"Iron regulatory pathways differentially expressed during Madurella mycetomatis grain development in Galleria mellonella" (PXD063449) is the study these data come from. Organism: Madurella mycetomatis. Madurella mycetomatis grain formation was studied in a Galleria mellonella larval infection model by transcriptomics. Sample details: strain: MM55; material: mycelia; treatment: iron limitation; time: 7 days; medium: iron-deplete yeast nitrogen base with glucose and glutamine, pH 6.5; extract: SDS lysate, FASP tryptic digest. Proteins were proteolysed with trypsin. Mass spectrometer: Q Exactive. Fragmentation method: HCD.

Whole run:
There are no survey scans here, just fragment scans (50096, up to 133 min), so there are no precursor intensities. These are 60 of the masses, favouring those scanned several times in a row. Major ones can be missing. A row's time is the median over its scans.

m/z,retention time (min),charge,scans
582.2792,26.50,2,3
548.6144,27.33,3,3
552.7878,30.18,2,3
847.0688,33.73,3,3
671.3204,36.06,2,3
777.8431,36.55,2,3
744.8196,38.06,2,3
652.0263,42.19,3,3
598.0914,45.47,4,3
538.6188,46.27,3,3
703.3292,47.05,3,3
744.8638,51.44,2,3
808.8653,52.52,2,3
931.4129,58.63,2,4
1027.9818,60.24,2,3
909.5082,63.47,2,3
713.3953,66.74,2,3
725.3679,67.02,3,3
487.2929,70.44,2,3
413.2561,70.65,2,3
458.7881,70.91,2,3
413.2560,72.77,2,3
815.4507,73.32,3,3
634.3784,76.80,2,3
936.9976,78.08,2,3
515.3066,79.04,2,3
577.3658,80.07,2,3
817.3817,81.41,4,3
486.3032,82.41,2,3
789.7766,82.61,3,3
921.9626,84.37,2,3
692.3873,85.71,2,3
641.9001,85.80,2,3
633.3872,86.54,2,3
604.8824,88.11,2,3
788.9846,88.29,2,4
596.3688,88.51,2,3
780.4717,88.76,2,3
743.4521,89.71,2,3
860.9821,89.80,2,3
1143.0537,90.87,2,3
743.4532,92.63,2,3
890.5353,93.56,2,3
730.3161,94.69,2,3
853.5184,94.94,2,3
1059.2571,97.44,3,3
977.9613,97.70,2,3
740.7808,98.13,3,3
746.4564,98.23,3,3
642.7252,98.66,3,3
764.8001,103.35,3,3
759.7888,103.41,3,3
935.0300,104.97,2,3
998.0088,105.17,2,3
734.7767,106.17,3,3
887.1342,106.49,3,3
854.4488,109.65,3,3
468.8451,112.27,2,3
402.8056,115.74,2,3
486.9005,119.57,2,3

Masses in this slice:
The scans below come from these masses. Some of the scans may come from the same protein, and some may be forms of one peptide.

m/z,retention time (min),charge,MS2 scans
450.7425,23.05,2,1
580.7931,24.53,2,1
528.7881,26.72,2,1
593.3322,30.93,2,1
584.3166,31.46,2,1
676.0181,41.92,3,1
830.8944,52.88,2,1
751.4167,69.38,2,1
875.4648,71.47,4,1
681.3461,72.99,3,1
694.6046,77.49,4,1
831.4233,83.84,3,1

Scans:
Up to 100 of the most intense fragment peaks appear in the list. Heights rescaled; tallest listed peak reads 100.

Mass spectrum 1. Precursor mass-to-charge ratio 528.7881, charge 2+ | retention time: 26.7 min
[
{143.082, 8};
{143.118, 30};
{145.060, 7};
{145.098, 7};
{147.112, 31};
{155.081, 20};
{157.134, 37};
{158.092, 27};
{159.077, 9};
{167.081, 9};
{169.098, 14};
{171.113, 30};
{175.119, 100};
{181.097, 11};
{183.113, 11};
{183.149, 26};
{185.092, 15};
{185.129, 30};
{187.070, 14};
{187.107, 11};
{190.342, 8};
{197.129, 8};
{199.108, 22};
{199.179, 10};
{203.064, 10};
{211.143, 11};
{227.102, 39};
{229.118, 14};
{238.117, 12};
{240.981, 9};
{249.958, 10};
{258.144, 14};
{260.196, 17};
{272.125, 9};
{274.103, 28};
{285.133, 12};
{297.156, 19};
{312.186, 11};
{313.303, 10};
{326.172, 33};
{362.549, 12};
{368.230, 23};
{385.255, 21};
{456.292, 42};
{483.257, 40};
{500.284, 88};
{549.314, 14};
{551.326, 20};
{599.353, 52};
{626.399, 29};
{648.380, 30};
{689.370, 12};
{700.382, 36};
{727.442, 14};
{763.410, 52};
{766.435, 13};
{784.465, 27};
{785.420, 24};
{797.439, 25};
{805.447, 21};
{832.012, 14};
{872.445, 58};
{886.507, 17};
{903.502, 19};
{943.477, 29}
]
Fragment ions:
  175.119 y(1)
  500.284 y(4)
  599.353 y(5)
  785.420 y(7)
  872.445 y(8)
  943.477 y(9)
  185.129 b(2)
  158.092 y(1)-NH3
  483.257 y(4)-NH3
  157.134 a(2)
  274.103 SGE internal
  326.172 EVP internal
Top hit: LASGEVPLDR (0.99)
Source protein: Presequence protease 1, chloroplastic/mitochondrial (MMYC01_204434, A0A175W5P4)

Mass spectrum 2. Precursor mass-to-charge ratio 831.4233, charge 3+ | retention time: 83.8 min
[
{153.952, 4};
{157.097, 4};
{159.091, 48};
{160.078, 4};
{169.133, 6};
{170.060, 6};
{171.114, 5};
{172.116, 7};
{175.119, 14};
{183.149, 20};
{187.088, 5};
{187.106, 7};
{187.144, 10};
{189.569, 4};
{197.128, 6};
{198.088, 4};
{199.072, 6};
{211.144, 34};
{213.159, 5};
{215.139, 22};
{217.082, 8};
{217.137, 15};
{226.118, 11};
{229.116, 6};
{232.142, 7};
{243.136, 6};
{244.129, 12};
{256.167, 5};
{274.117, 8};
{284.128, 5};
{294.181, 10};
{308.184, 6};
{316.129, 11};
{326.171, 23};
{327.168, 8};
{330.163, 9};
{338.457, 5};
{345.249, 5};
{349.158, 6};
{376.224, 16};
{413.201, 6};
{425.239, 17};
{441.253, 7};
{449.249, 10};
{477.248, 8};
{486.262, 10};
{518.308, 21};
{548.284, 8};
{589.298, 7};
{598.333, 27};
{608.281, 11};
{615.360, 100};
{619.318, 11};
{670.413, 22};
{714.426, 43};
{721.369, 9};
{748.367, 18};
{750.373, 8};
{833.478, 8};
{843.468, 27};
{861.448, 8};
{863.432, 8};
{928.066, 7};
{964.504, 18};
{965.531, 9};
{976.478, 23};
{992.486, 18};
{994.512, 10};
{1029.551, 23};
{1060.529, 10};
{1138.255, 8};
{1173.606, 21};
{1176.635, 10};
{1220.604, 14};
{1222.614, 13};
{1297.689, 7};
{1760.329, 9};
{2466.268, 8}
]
Fragment ions:
  175.119 y(1)
  518.308 y(4)
  615.360 y(5)
  308.184 y(5)²⁺
  714.426 y(6)
  843.468 y(7)
  1029.551 y(8)
  1173.606 y(10)
  608.281 b(5)
  721.369 b(6)
  992.486 b(9)
  1220.604 b(11)
  598.333 y(5)-NH3
  217.137 a(2)
  157.097 VG internal
  169.133 VP-CO internal
  183.149 LP-CO internal
  197.128 VP internal
  211.144 LP internal
  226.118 VGS-H2O internal
  229.116 ID internal
  244.129 VGS internal
  256.167 LAA internal
  274.117 SW internal
  294.181 VPP internal
  316.129 WE internal
  326.171 EVP internal
  477.248 LPEH internal
  548.284 PEHLA internal
  619.318 PEHLAA internal
  159.091 W immonium
Top hit: MLPEHLAAEIDVGSWEVPPVFR (0.99)
Source protein: Bifunctional purine biosynthetic protein ADE1 (MMYC01_206580, A0A175W0D7)

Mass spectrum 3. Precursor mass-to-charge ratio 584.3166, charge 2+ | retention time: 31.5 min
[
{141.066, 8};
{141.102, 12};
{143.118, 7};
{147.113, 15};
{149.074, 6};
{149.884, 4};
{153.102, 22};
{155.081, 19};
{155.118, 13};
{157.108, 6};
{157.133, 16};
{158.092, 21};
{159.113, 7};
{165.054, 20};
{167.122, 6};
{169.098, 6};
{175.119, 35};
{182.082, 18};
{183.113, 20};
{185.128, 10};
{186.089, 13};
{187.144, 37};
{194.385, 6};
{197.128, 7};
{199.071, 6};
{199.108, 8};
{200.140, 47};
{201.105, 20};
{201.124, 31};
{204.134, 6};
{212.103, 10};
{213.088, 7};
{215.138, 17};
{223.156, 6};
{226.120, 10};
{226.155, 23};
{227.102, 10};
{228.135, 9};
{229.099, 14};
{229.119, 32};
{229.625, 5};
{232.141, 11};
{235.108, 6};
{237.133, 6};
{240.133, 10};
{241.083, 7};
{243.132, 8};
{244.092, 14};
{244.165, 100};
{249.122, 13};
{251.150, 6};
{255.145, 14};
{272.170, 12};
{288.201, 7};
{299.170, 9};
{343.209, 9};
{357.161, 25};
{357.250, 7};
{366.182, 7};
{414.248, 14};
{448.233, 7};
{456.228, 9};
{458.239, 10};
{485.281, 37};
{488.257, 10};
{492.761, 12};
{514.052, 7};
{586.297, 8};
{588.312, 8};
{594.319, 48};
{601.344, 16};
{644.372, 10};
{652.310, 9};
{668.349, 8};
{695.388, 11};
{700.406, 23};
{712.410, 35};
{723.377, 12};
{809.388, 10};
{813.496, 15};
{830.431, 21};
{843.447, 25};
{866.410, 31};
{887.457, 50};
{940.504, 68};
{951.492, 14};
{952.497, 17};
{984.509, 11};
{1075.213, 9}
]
Fragment ions:
  175.119 y(1)
  272.170 y(2)
  343.209 y(3)
  414.248 y(4)
  485.281 y(5)
  712.410 y(7)
  843.447 y(8)
  940.504 y(9)
  228.135 b(2)
  456.228 b(4)
  157.108 y(1)-H2O
  158.092 y(1)-NH3
  255.145 y(2)-NH3
  695.388 y(7)-NH3
  200.140 a(2)
  240.133 AAP internal
  299.170 QVA internal
  357.161 PMQ internal
Top hit: NIPMQVAAAPR (0.99)
Source protein: Bifunctional purine biosynthetic protein ADE1 (MMYC01_206580, A0A175W0D7)

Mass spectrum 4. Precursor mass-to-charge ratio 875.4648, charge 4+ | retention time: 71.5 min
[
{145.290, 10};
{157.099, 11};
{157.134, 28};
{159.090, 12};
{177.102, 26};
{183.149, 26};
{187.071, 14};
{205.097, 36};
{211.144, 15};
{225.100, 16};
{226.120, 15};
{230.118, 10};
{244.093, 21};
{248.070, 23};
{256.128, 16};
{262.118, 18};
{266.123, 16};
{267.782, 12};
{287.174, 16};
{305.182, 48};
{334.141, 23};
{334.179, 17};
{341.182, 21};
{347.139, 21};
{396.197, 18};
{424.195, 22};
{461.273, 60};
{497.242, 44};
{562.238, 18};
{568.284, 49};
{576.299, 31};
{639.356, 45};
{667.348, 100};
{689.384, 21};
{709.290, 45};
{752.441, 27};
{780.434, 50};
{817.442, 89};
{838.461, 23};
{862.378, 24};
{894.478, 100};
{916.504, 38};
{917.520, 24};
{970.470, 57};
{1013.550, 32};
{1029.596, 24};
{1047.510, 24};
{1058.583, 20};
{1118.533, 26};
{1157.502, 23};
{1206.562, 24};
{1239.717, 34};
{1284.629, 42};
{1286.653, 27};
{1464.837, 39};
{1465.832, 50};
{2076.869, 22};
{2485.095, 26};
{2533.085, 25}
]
Fragment ions:
  305.182 y(3)
  461.273 y(5)
  576.299 y(6)
  689.384 y(7)
  817.442 y(9)
  916.504 y(10)
  1029.596 y(11)
  1239.717 y(13)
  1464.837 y(16)
  1058.583 y(23)²⁺
  497.242 b(5)
  568.284 b(6)
  667.348 b(7)
  334.179 b(7)²⁺
  780.434 b(8)
  894.478 b(10)
  1284.629 b(14)
  287.174 y(3)-H2O
  639.356 a(7)
  752.441 a(8)
  157.099 VG internal
  177.102 GF-CO internal
  183.149 PI-CO internal
  187.071 AD internal
  205.097 GF internal
  211.144 PI internal
  226.120 PGA internal
  244.093 GAD internal
  262.118 GGF internal
  266.123 AGH internal
  1465.832 y(16) 13C
Top hit: RPGADAVIGGFGGEVDLSAAGHPGAPIIVGAIDGVGTK (0.90)
Source protein: Bifunctional purine biosynthetic protein ADE1 (MMYC01_206580, A0A175W0D7)

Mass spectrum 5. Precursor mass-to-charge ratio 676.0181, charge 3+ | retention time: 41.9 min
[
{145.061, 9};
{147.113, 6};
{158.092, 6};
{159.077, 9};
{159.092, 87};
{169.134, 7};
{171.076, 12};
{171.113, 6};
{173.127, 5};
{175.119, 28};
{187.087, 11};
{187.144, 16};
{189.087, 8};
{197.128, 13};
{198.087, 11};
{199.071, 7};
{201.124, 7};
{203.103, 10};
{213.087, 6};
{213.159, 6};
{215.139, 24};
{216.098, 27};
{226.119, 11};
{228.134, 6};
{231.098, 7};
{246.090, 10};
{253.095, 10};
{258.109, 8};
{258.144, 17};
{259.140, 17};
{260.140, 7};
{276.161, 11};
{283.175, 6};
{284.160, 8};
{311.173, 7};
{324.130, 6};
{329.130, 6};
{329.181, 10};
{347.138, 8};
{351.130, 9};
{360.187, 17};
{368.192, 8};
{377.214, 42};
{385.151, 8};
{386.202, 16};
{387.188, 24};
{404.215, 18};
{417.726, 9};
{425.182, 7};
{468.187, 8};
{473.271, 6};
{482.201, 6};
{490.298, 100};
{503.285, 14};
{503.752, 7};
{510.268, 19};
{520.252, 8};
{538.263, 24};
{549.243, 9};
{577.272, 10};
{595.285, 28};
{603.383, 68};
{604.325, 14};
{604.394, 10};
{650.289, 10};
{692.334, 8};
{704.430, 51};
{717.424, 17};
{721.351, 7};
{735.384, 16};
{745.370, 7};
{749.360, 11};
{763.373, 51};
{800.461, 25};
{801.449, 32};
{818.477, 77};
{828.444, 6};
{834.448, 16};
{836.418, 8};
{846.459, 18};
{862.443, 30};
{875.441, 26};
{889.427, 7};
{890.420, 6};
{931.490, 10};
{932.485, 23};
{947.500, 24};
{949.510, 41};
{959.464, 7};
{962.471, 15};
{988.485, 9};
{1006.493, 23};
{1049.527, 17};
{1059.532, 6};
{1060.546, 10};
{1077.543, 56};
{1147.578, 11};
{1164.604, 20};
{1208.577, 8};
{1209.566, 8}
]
Fragment ions: nothing assigned
Top hit: none found

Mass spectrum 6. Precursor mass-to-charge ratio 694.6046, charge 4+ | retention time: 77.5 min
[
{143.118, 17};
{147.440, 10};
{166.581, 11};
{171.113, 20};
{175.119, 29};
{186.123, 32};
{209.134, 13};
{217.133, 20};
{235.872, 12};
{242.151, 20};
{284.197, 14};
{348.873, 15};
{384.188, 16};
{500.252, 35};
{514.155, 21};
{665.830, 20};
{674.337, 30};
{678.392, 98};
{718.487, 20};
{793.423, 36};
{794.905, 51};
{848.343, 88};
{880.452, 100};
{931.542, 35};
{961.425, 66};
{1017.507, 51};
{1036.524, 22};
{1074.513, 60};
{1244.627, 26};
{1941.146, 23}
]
Fragment ions:
  175.119 y(1)
  678.392 y(6)
  793.423 y(7)
  880.452 y(8)
  1017.507 y(9)
  674.337 y(13)²⁺
  794.905 y(16)²⁺
  848.343 b(8)
  961.425 b(9)
  1074.513 b(10)
  1244.627 b(12)
  500.252 y(9)-H2O²⁺
  665.830 y(13)-NH3²⁺
  143.118 LG-CO internal
  171.113 LG internal
  242.151 GLA internal
  284.197 LLG internal
Top hit: KDAMTEGDILLGLASSGVHSN[+0.9840]GFSLVR (0.90)
Source protein: Bifunctional purine biosynthetic protein ADE1 (MMYC01_206580, A0A175W0D7)

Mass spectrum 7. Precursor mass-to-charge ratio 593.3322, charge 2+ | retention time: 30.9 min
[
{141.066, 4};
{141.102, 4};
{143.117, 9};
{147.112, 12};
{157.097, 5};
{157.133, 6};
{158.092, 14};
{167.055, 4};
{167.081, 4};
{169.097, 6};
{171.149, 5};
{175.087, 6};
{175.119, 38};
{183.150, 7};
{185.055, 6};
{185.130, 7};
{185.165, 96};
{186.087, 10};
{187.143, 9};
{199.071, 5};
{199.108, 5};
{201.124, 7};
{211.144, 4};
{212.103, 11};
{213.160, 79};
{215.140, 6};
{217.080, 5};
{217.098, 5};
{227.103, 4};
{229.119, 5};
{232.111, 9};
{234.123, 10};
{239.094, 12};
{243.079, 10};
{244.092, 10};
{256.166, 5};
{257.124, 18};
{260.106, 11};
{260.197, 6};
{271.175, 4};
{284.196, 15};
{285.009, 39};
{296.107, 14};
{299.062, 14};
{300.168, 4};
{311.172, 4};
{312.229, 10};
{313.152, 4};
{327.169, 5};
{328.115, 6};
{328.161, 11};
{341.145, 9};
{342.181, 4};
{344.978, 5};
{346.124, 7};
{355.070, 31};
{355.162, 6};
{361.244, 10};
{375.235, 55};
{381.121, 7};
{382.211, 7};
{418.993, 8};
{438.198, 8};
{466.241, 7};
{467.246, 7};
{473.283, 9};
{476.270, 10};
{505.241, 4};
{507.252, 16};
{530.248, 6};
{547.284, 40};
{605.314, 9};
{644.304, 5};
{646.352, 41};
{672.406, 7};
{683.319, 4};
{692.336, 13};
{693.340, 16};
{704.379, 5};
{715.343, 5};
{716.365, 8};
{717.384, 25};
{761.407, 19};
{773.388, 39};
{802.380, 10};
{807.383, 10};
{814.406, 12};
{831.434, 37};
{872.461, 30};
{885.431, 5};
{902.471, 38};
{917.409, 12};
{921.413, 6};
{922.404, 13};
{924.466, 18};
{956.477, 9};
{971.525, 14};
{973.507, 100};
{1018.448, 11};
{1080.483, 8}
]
Fragment ions:
  175.119 y(1)
  375.235 y(3)
  547.284 y(5)
  646.352 y(6)
  717.384 y(7)
  831.434 y(8)
  902.471 y(9)
  973.507 y(10)
  213.160 b(2)
  284.196 b(3)
  158.092 y(1)-NH3
  271.175 y(2)-NH3
  814.406 y(8)-NH3
  956.477 y(10)-NH3
  185.165 a(2)
  157.097 VG internal
  157.133 IA-CO internal
  185.130 IA internal
  186.087 AN internal
  201.124 SL internal
  256.166 IAA internal
  257.124 AAN internal
  328.161 AANA internal
Top hit: VIAANAVGDSLR (0.99)
Source protein: Bifunctional purine biosynthetic protein ADE1 (MMYC01_206580, A0A175W0D7)
Probably co-isolated: VC[+57.0215]YGVEDTLK/2 at m/z 592.29, with y(1) 147.112, b(2) 260.106, y(2) 260.197, y(3) 361.244, y(4) 476.270, y(5) 605.314, y(6) 704.379, y(7) 761.407, y(8) 924.466

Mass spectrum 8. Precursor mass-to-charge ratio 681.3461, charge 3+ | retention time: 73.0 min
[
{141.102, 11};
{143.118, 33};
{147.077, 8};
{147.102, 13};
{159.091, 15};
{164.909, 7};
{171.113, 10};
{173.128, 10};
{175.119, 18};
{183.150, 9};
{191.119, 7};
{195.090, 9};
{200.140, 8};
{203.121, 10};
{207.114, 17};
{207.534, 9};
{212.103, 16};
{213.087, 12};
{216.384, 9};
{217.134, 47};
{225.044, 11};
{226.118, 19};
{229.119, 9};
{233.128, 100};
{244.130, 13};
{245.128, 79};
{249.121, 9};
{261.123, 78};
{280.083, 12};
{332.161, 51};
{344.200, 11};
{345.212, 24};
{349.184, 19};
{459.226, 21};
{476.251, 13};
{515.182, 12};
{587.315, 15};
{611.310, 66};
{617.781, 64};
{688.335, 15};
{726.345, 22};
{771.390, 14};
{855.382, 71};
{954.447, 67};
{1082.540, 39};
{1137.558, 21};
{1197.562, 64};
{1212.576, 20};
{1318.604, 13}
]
Fragment ions:
  175.119 y(1)
  349.184 y(3)
  611.310 y(5)
  726.345 y(6)
  855.382 y(7)
  954.447 y(8)
  1082.540 y(9)
  1197.562 y(10)
  171.113 b(2)
  245.128 y(2)-NH3
  332.161 y(3)-NH3
  143.118 a(2)
  229.119 VE internal
  233.128 PY-CO internal
  244.130 DK internal
  261.123 PY internal
  587.315 PFVDK internal
Top hit: GIPYAPFVDKVEDYVSSR (0.99)
Source protein: Prefoldin subunit 3 (MMYC01_206052, A0A175VZ54)

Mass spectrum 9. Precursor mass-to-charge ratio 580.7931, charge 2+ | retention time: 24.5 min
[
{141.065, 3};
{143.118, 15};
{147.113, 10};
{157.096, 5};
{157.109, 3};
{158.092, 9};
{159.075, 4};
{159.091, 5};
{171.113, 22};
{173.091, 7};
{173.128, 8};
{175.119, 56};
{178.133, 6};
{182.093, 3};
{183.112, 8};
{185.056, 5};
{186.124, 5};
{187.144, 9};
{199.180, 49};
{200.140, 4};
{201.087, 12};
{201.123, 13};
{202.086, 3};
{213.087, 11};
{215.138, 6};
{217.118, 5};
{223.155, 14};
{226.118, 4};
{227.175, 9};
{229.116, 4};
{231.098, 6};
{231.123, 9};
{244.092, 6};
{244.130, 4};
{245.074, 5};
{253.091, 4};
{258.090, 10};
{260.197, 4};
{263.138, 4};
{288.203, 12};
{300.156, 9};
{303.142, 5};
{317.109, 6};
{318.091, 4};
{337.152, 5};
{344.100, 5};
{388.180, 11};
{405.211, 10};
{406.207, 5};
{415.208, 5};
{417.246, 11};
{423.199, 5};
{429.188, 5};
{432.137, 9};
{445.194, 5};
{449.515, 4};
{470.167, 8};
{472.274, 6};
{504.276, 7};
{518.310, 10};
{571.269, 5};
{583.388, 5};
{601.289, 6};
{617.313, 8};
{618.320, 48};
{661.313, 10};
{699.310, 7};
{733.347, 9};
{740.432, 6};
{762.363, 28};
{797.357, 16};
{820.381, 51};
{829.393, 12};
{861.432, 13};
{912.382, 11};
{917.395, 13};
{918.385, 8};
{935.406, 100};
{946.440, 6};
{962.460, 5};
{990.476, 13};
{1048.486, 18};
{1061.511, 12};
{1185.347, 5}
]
Fragment ions:
  175.119 y(1)
  288.203 y(2)
  417.246 y(3)
  661.313 y(5)
  762.363 y(6)
  861.432 y(7)
  990.476 y(8)
  1061.511 y(9)
  171.113 b(2)
  300.156 b(3)
  157.109 y(1)-H2O
  158.092 y(1)-NH3
  143.118 a(2)
  445.194 VTED internal
Top hit: VAEVTEDEIR (0.99)
Source protein: Presequence protease 1, chloroplastic/mitochondrial (MMYC01_204434, A0A175W5P4)

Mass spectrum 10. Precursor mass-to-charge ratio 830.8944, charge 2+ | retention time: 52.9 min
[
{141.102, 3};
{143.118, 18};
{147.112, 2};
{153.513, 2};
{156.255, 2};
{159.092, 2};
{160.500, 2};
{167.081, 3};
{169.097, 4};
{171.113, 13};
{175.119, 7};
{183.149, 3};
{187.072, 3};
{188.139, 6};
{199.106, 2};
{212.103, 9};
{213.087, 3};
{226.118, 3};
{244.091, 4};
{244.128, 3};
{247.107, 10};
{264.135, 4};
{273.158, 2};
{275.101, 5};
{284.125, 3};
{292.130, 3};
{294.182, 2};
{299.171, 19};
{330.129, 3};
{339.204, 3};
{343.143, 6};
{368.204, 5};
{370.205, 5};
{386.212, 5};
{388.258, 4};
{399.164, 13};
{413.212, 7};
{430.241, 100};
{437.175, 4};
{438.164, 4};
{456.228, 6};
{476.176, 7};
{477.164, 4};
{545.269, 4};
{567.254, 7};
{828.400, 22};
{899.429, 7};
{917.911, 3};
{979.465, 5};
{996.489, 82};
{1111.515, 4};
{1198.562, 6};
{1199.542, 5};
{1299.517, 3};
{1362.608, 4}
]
Fragment ions:
  175.119 y(1)
  430.241 y(4)
  545.269 y(5)
  828.400 y(7)
  899.429 y(8)
  996.489 y(9)
  1111.515 y(10)
  171.113 b(2)
  299.171 b(3)
  413.212 y(4)-NH3
  979.465 y(9)-NH3
  143.118 a(2)
  141.102 PA-CO internal
  169.097 PA internal
  199.106 PT internal
  213.087 DP internal
  264.135 QY-CO internal
  284.125 DPA internal
  292.130 QY internal
  399.164 PWD internal
  567.254 PAPWD internal
  159.092 W immonium
Top hit: GLQYSDPAPWDPTGR via the M+1 peak (0.99)
Source protein: Bifunctional purine biosynthetic protein ADE1 (MMYC01_206580, A0A175W0D7)

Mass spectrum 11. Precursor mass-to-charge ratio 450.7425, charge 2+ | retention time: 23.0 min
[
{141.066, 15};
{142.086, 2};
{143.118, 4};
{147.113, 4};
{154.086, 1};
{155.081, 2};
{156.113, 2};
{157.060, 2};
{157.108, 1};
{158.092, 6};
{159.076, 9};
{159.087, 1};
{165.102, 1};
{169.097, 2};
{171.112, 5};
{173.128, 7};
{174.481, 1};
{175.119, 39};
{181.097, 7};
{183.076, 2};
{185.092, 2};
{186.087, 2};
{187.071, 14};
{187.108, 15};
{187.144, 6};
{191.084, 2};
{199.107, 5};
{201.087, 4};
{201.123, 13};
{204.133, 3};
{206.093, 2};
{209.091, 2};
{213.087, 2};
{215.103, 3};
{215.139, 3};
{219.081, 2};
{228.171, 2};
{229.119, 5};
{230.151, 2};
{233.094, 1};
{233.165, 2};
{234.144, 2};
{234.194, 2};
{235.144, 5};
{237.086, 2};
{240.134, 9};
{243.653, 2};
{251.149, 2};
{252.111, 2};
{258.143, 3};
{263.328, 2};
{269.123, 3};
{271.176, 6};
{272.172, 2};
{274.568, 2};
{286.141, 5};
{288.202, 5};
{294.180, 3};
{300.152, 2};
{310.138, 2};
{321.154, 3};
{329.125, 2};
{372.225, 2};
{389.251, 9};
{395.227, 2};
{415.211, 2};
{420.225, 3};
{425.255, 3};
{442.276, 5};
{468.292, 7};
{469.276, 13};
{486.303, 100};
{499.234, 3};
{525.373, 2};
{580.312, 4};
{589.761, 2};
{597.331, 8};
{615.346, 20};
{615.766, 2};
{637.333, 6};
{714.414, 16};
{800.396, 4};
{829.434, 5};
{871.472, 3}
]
Fragment ions:
  175.119 y(1)
  288.202 y(2)
  389.251 y(3)
  486.303 y(4)
  243.653 y(4)²⁺
  615.346 y(5)
  714.414 y(6)
  829.434 y(7)
  187.071 b(2)
  286.141 b(3)
  157.108 y(1)-H2O
  158.092 y(1)-NH3
  271.176 y(2)-NH3
  372.225 y(3)-NH3
  468.292 y(4)-H2O
  469.276 y(4)-NH3
  235.144 y(4)-NH3²⁺
  597.331 y(5)-H2O
  159.076 a(2)
  258.143 a(3)
  171.112 PT-CO internal
  181.097 PT-H2O internal
  187.108 DV-CO internal
  187.144 TL-CO internal
  199.107 PT internal
  201.123 VE-CO internal
  215.103 DV internal
  215.139 TL internal
  229.119 VE internal
Top hit: ADVEPTLR (0.99)
Source protein: Prefoldin subunit 3 (MMYC01_206052, A0A175VZ54)

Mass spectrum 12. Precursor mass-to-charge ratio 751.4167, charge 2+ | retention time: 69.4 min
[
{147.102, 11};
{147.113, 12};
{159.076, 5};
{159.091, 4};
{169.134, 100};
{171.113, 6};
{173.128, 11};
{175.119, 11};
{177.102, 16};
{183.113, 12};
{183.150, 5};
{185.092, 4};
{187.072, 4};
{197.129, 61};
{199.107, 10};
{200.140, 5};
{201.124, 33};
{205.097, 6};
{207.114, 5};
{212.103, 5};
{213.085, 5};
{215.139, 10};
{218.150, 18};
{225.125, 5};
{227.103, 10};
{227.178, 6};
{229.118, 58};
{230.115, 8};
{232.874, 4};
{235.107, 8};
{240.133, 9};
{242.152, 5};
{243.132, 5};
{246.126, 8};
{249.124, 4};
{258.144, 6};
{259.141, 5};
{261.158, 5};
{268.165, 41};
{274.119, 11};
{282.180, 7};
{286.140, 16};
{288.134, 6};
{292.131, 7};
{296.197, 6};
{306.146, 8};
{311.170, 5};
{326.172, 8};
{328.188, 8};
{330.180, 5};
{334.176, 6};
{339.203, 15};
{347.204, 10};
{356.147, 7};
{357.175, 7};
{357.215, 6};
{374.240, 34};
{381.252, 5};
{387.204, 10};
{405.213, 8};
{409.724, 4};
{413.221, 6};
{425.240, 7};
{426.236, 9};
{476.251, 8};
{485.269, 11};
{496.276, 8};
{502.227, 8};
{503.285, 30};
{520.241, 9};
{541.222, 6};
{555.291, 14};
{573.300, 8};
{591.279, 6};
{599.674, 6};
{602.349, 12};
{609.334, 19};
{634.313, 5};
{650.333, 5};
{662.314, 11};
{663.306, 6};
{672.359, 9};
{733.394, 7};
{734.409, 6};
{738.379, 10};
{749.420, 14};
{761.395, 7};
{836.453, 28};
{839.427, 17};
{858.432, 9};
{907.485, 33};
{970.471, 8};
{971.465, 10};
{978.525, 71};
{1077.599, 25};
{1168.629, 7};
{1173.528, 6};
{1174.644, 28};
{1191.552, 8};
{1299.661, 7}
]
Fragment ions:
  147.113 y(1)
  218.150 y(2)
  374.240 y(4)
  503.285 y(5)
  602.349 y(6)
  749.420 y(7)
  836.453 y(8)
  907.485 y(9)
  978.525 y(10)
  1077.599 y(11)
  1174.644 y(12)
  229.118 b(2)
  328.188 b(3)
  425.240 b(4)
  200.140 y(2)-H2O
  357.215 y(4)-NH3
  485.269 y(5)-H2O
  409.724 y(8)-H2O²⁺
  201.124 a(2)
  212.103 AAS-H2O internal
  230.115 AAS internal
  242.152 VAA internal
  268.165 PVA internal
  286.140 VEG internal
  288.134 ASF-H2O internal
  296.197 VPV internal
  306.146 ASF internal
  334.176 SFV internal
  339.203 PVAA internal
  357.175 EGVA internal
  426.236 PVAAS internal
  573.300 PVAASF internal
Top hit: LDVPVAASFVEGVAK (0.99)
Source protein: Bifunctional purine biosynthetic protein ADE1 (MMYC01_206580, A0A175W0D7)
Probably co-isolated: GFSIDPEENAGYMTEYVATR/3 at m/z 750.67, with y(1) 175.119, b(2) 205.097, b(3) 292.131, y(3) 347.204, b(4) 405.213, b(5) 520.241, y(5) 609.334, y(6) 738.379, y(7) 839.427, y(8) 970.471

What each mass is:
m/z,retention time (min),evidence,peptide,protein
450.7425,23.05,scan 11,ADVEPTLR,Prefoldin subunit 3 (A0A175VZ54)
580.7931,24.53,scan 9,VAEVTEDEIR,"Presequence protease 1, chloroplastic/mitochondrial (A0A175W5P4)"
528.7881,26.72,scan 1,LASGEVPLDR,"Presequence protease 1, chloroplastic/mitochondrial (A0A175W5P4)"
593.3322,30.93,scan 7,VIAANAVGDSLR,Bifunctional purine biosynthetic protein ADE1 (A0A175W0D7)
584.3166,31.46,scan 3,NIPMQVAAAPR,Bifunctional purine biosynthetic protein ADE1 (A0A175W0D7)
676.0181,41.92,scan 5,unassigned,-
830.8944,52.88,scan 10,GLQYSDPAPWDPTGR via the M+1 peak,Bifunctional purine biosynthetic protein ADE1 (A0A175W0D7)
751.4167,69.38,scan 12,LDVPVAASFVEGVAK,Bifunctional purine biosynthetic protein ADE1 (A0A175W0D7)
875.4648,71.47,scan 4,RPGADAVIGGFGGEVDLSAAGHPGAPIIVGAIDGVGTK,Bifunctional purine biosynthetic protein ADE1 (A0A175W0D7)
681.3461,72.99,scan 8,GIPYAPFVDKVEDYVSSR,Prefoldin subunit 3 (A0A175VZ54)
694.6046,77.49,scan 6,KDAMTEGDILLGLASSGVHSN[+0.9840]GFSLVR,Bifunctional purine biosynthetic protein ADE1 (A0A175W0D7)
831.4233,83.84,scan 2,MLPEHLAAEIDVGSWEVPPVFR,Bifunctional purine biosynthetic protein ADE1 (A0A175W0D7)

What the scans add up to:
- Scans 1 and 9: 2 peptides of Presequence protease 1, chloroplastic/mitochondrial (MMYC01_204434, A0A175W5P4). These scans cover residues 899-908 and 957-966 of its 1058 residues.
- Scans 2, 3, 4, 6, 7, 10 and 12: 7 peptides of Bifunctional purine biosynthetic protein ADE1 (MMYC01_206580, A0A175W0D7). These scans cover residues 354-364, 387-398, 465-502, 546-560, 605-631, 638-652 and 700-721 of its 791 residues.
- Scans 8 and 11: 2 peptides of Prefoldin subunit 3 (MMYC01_206052, A0A175VZ54). These scans cover residues 20-45 of its 202 residues.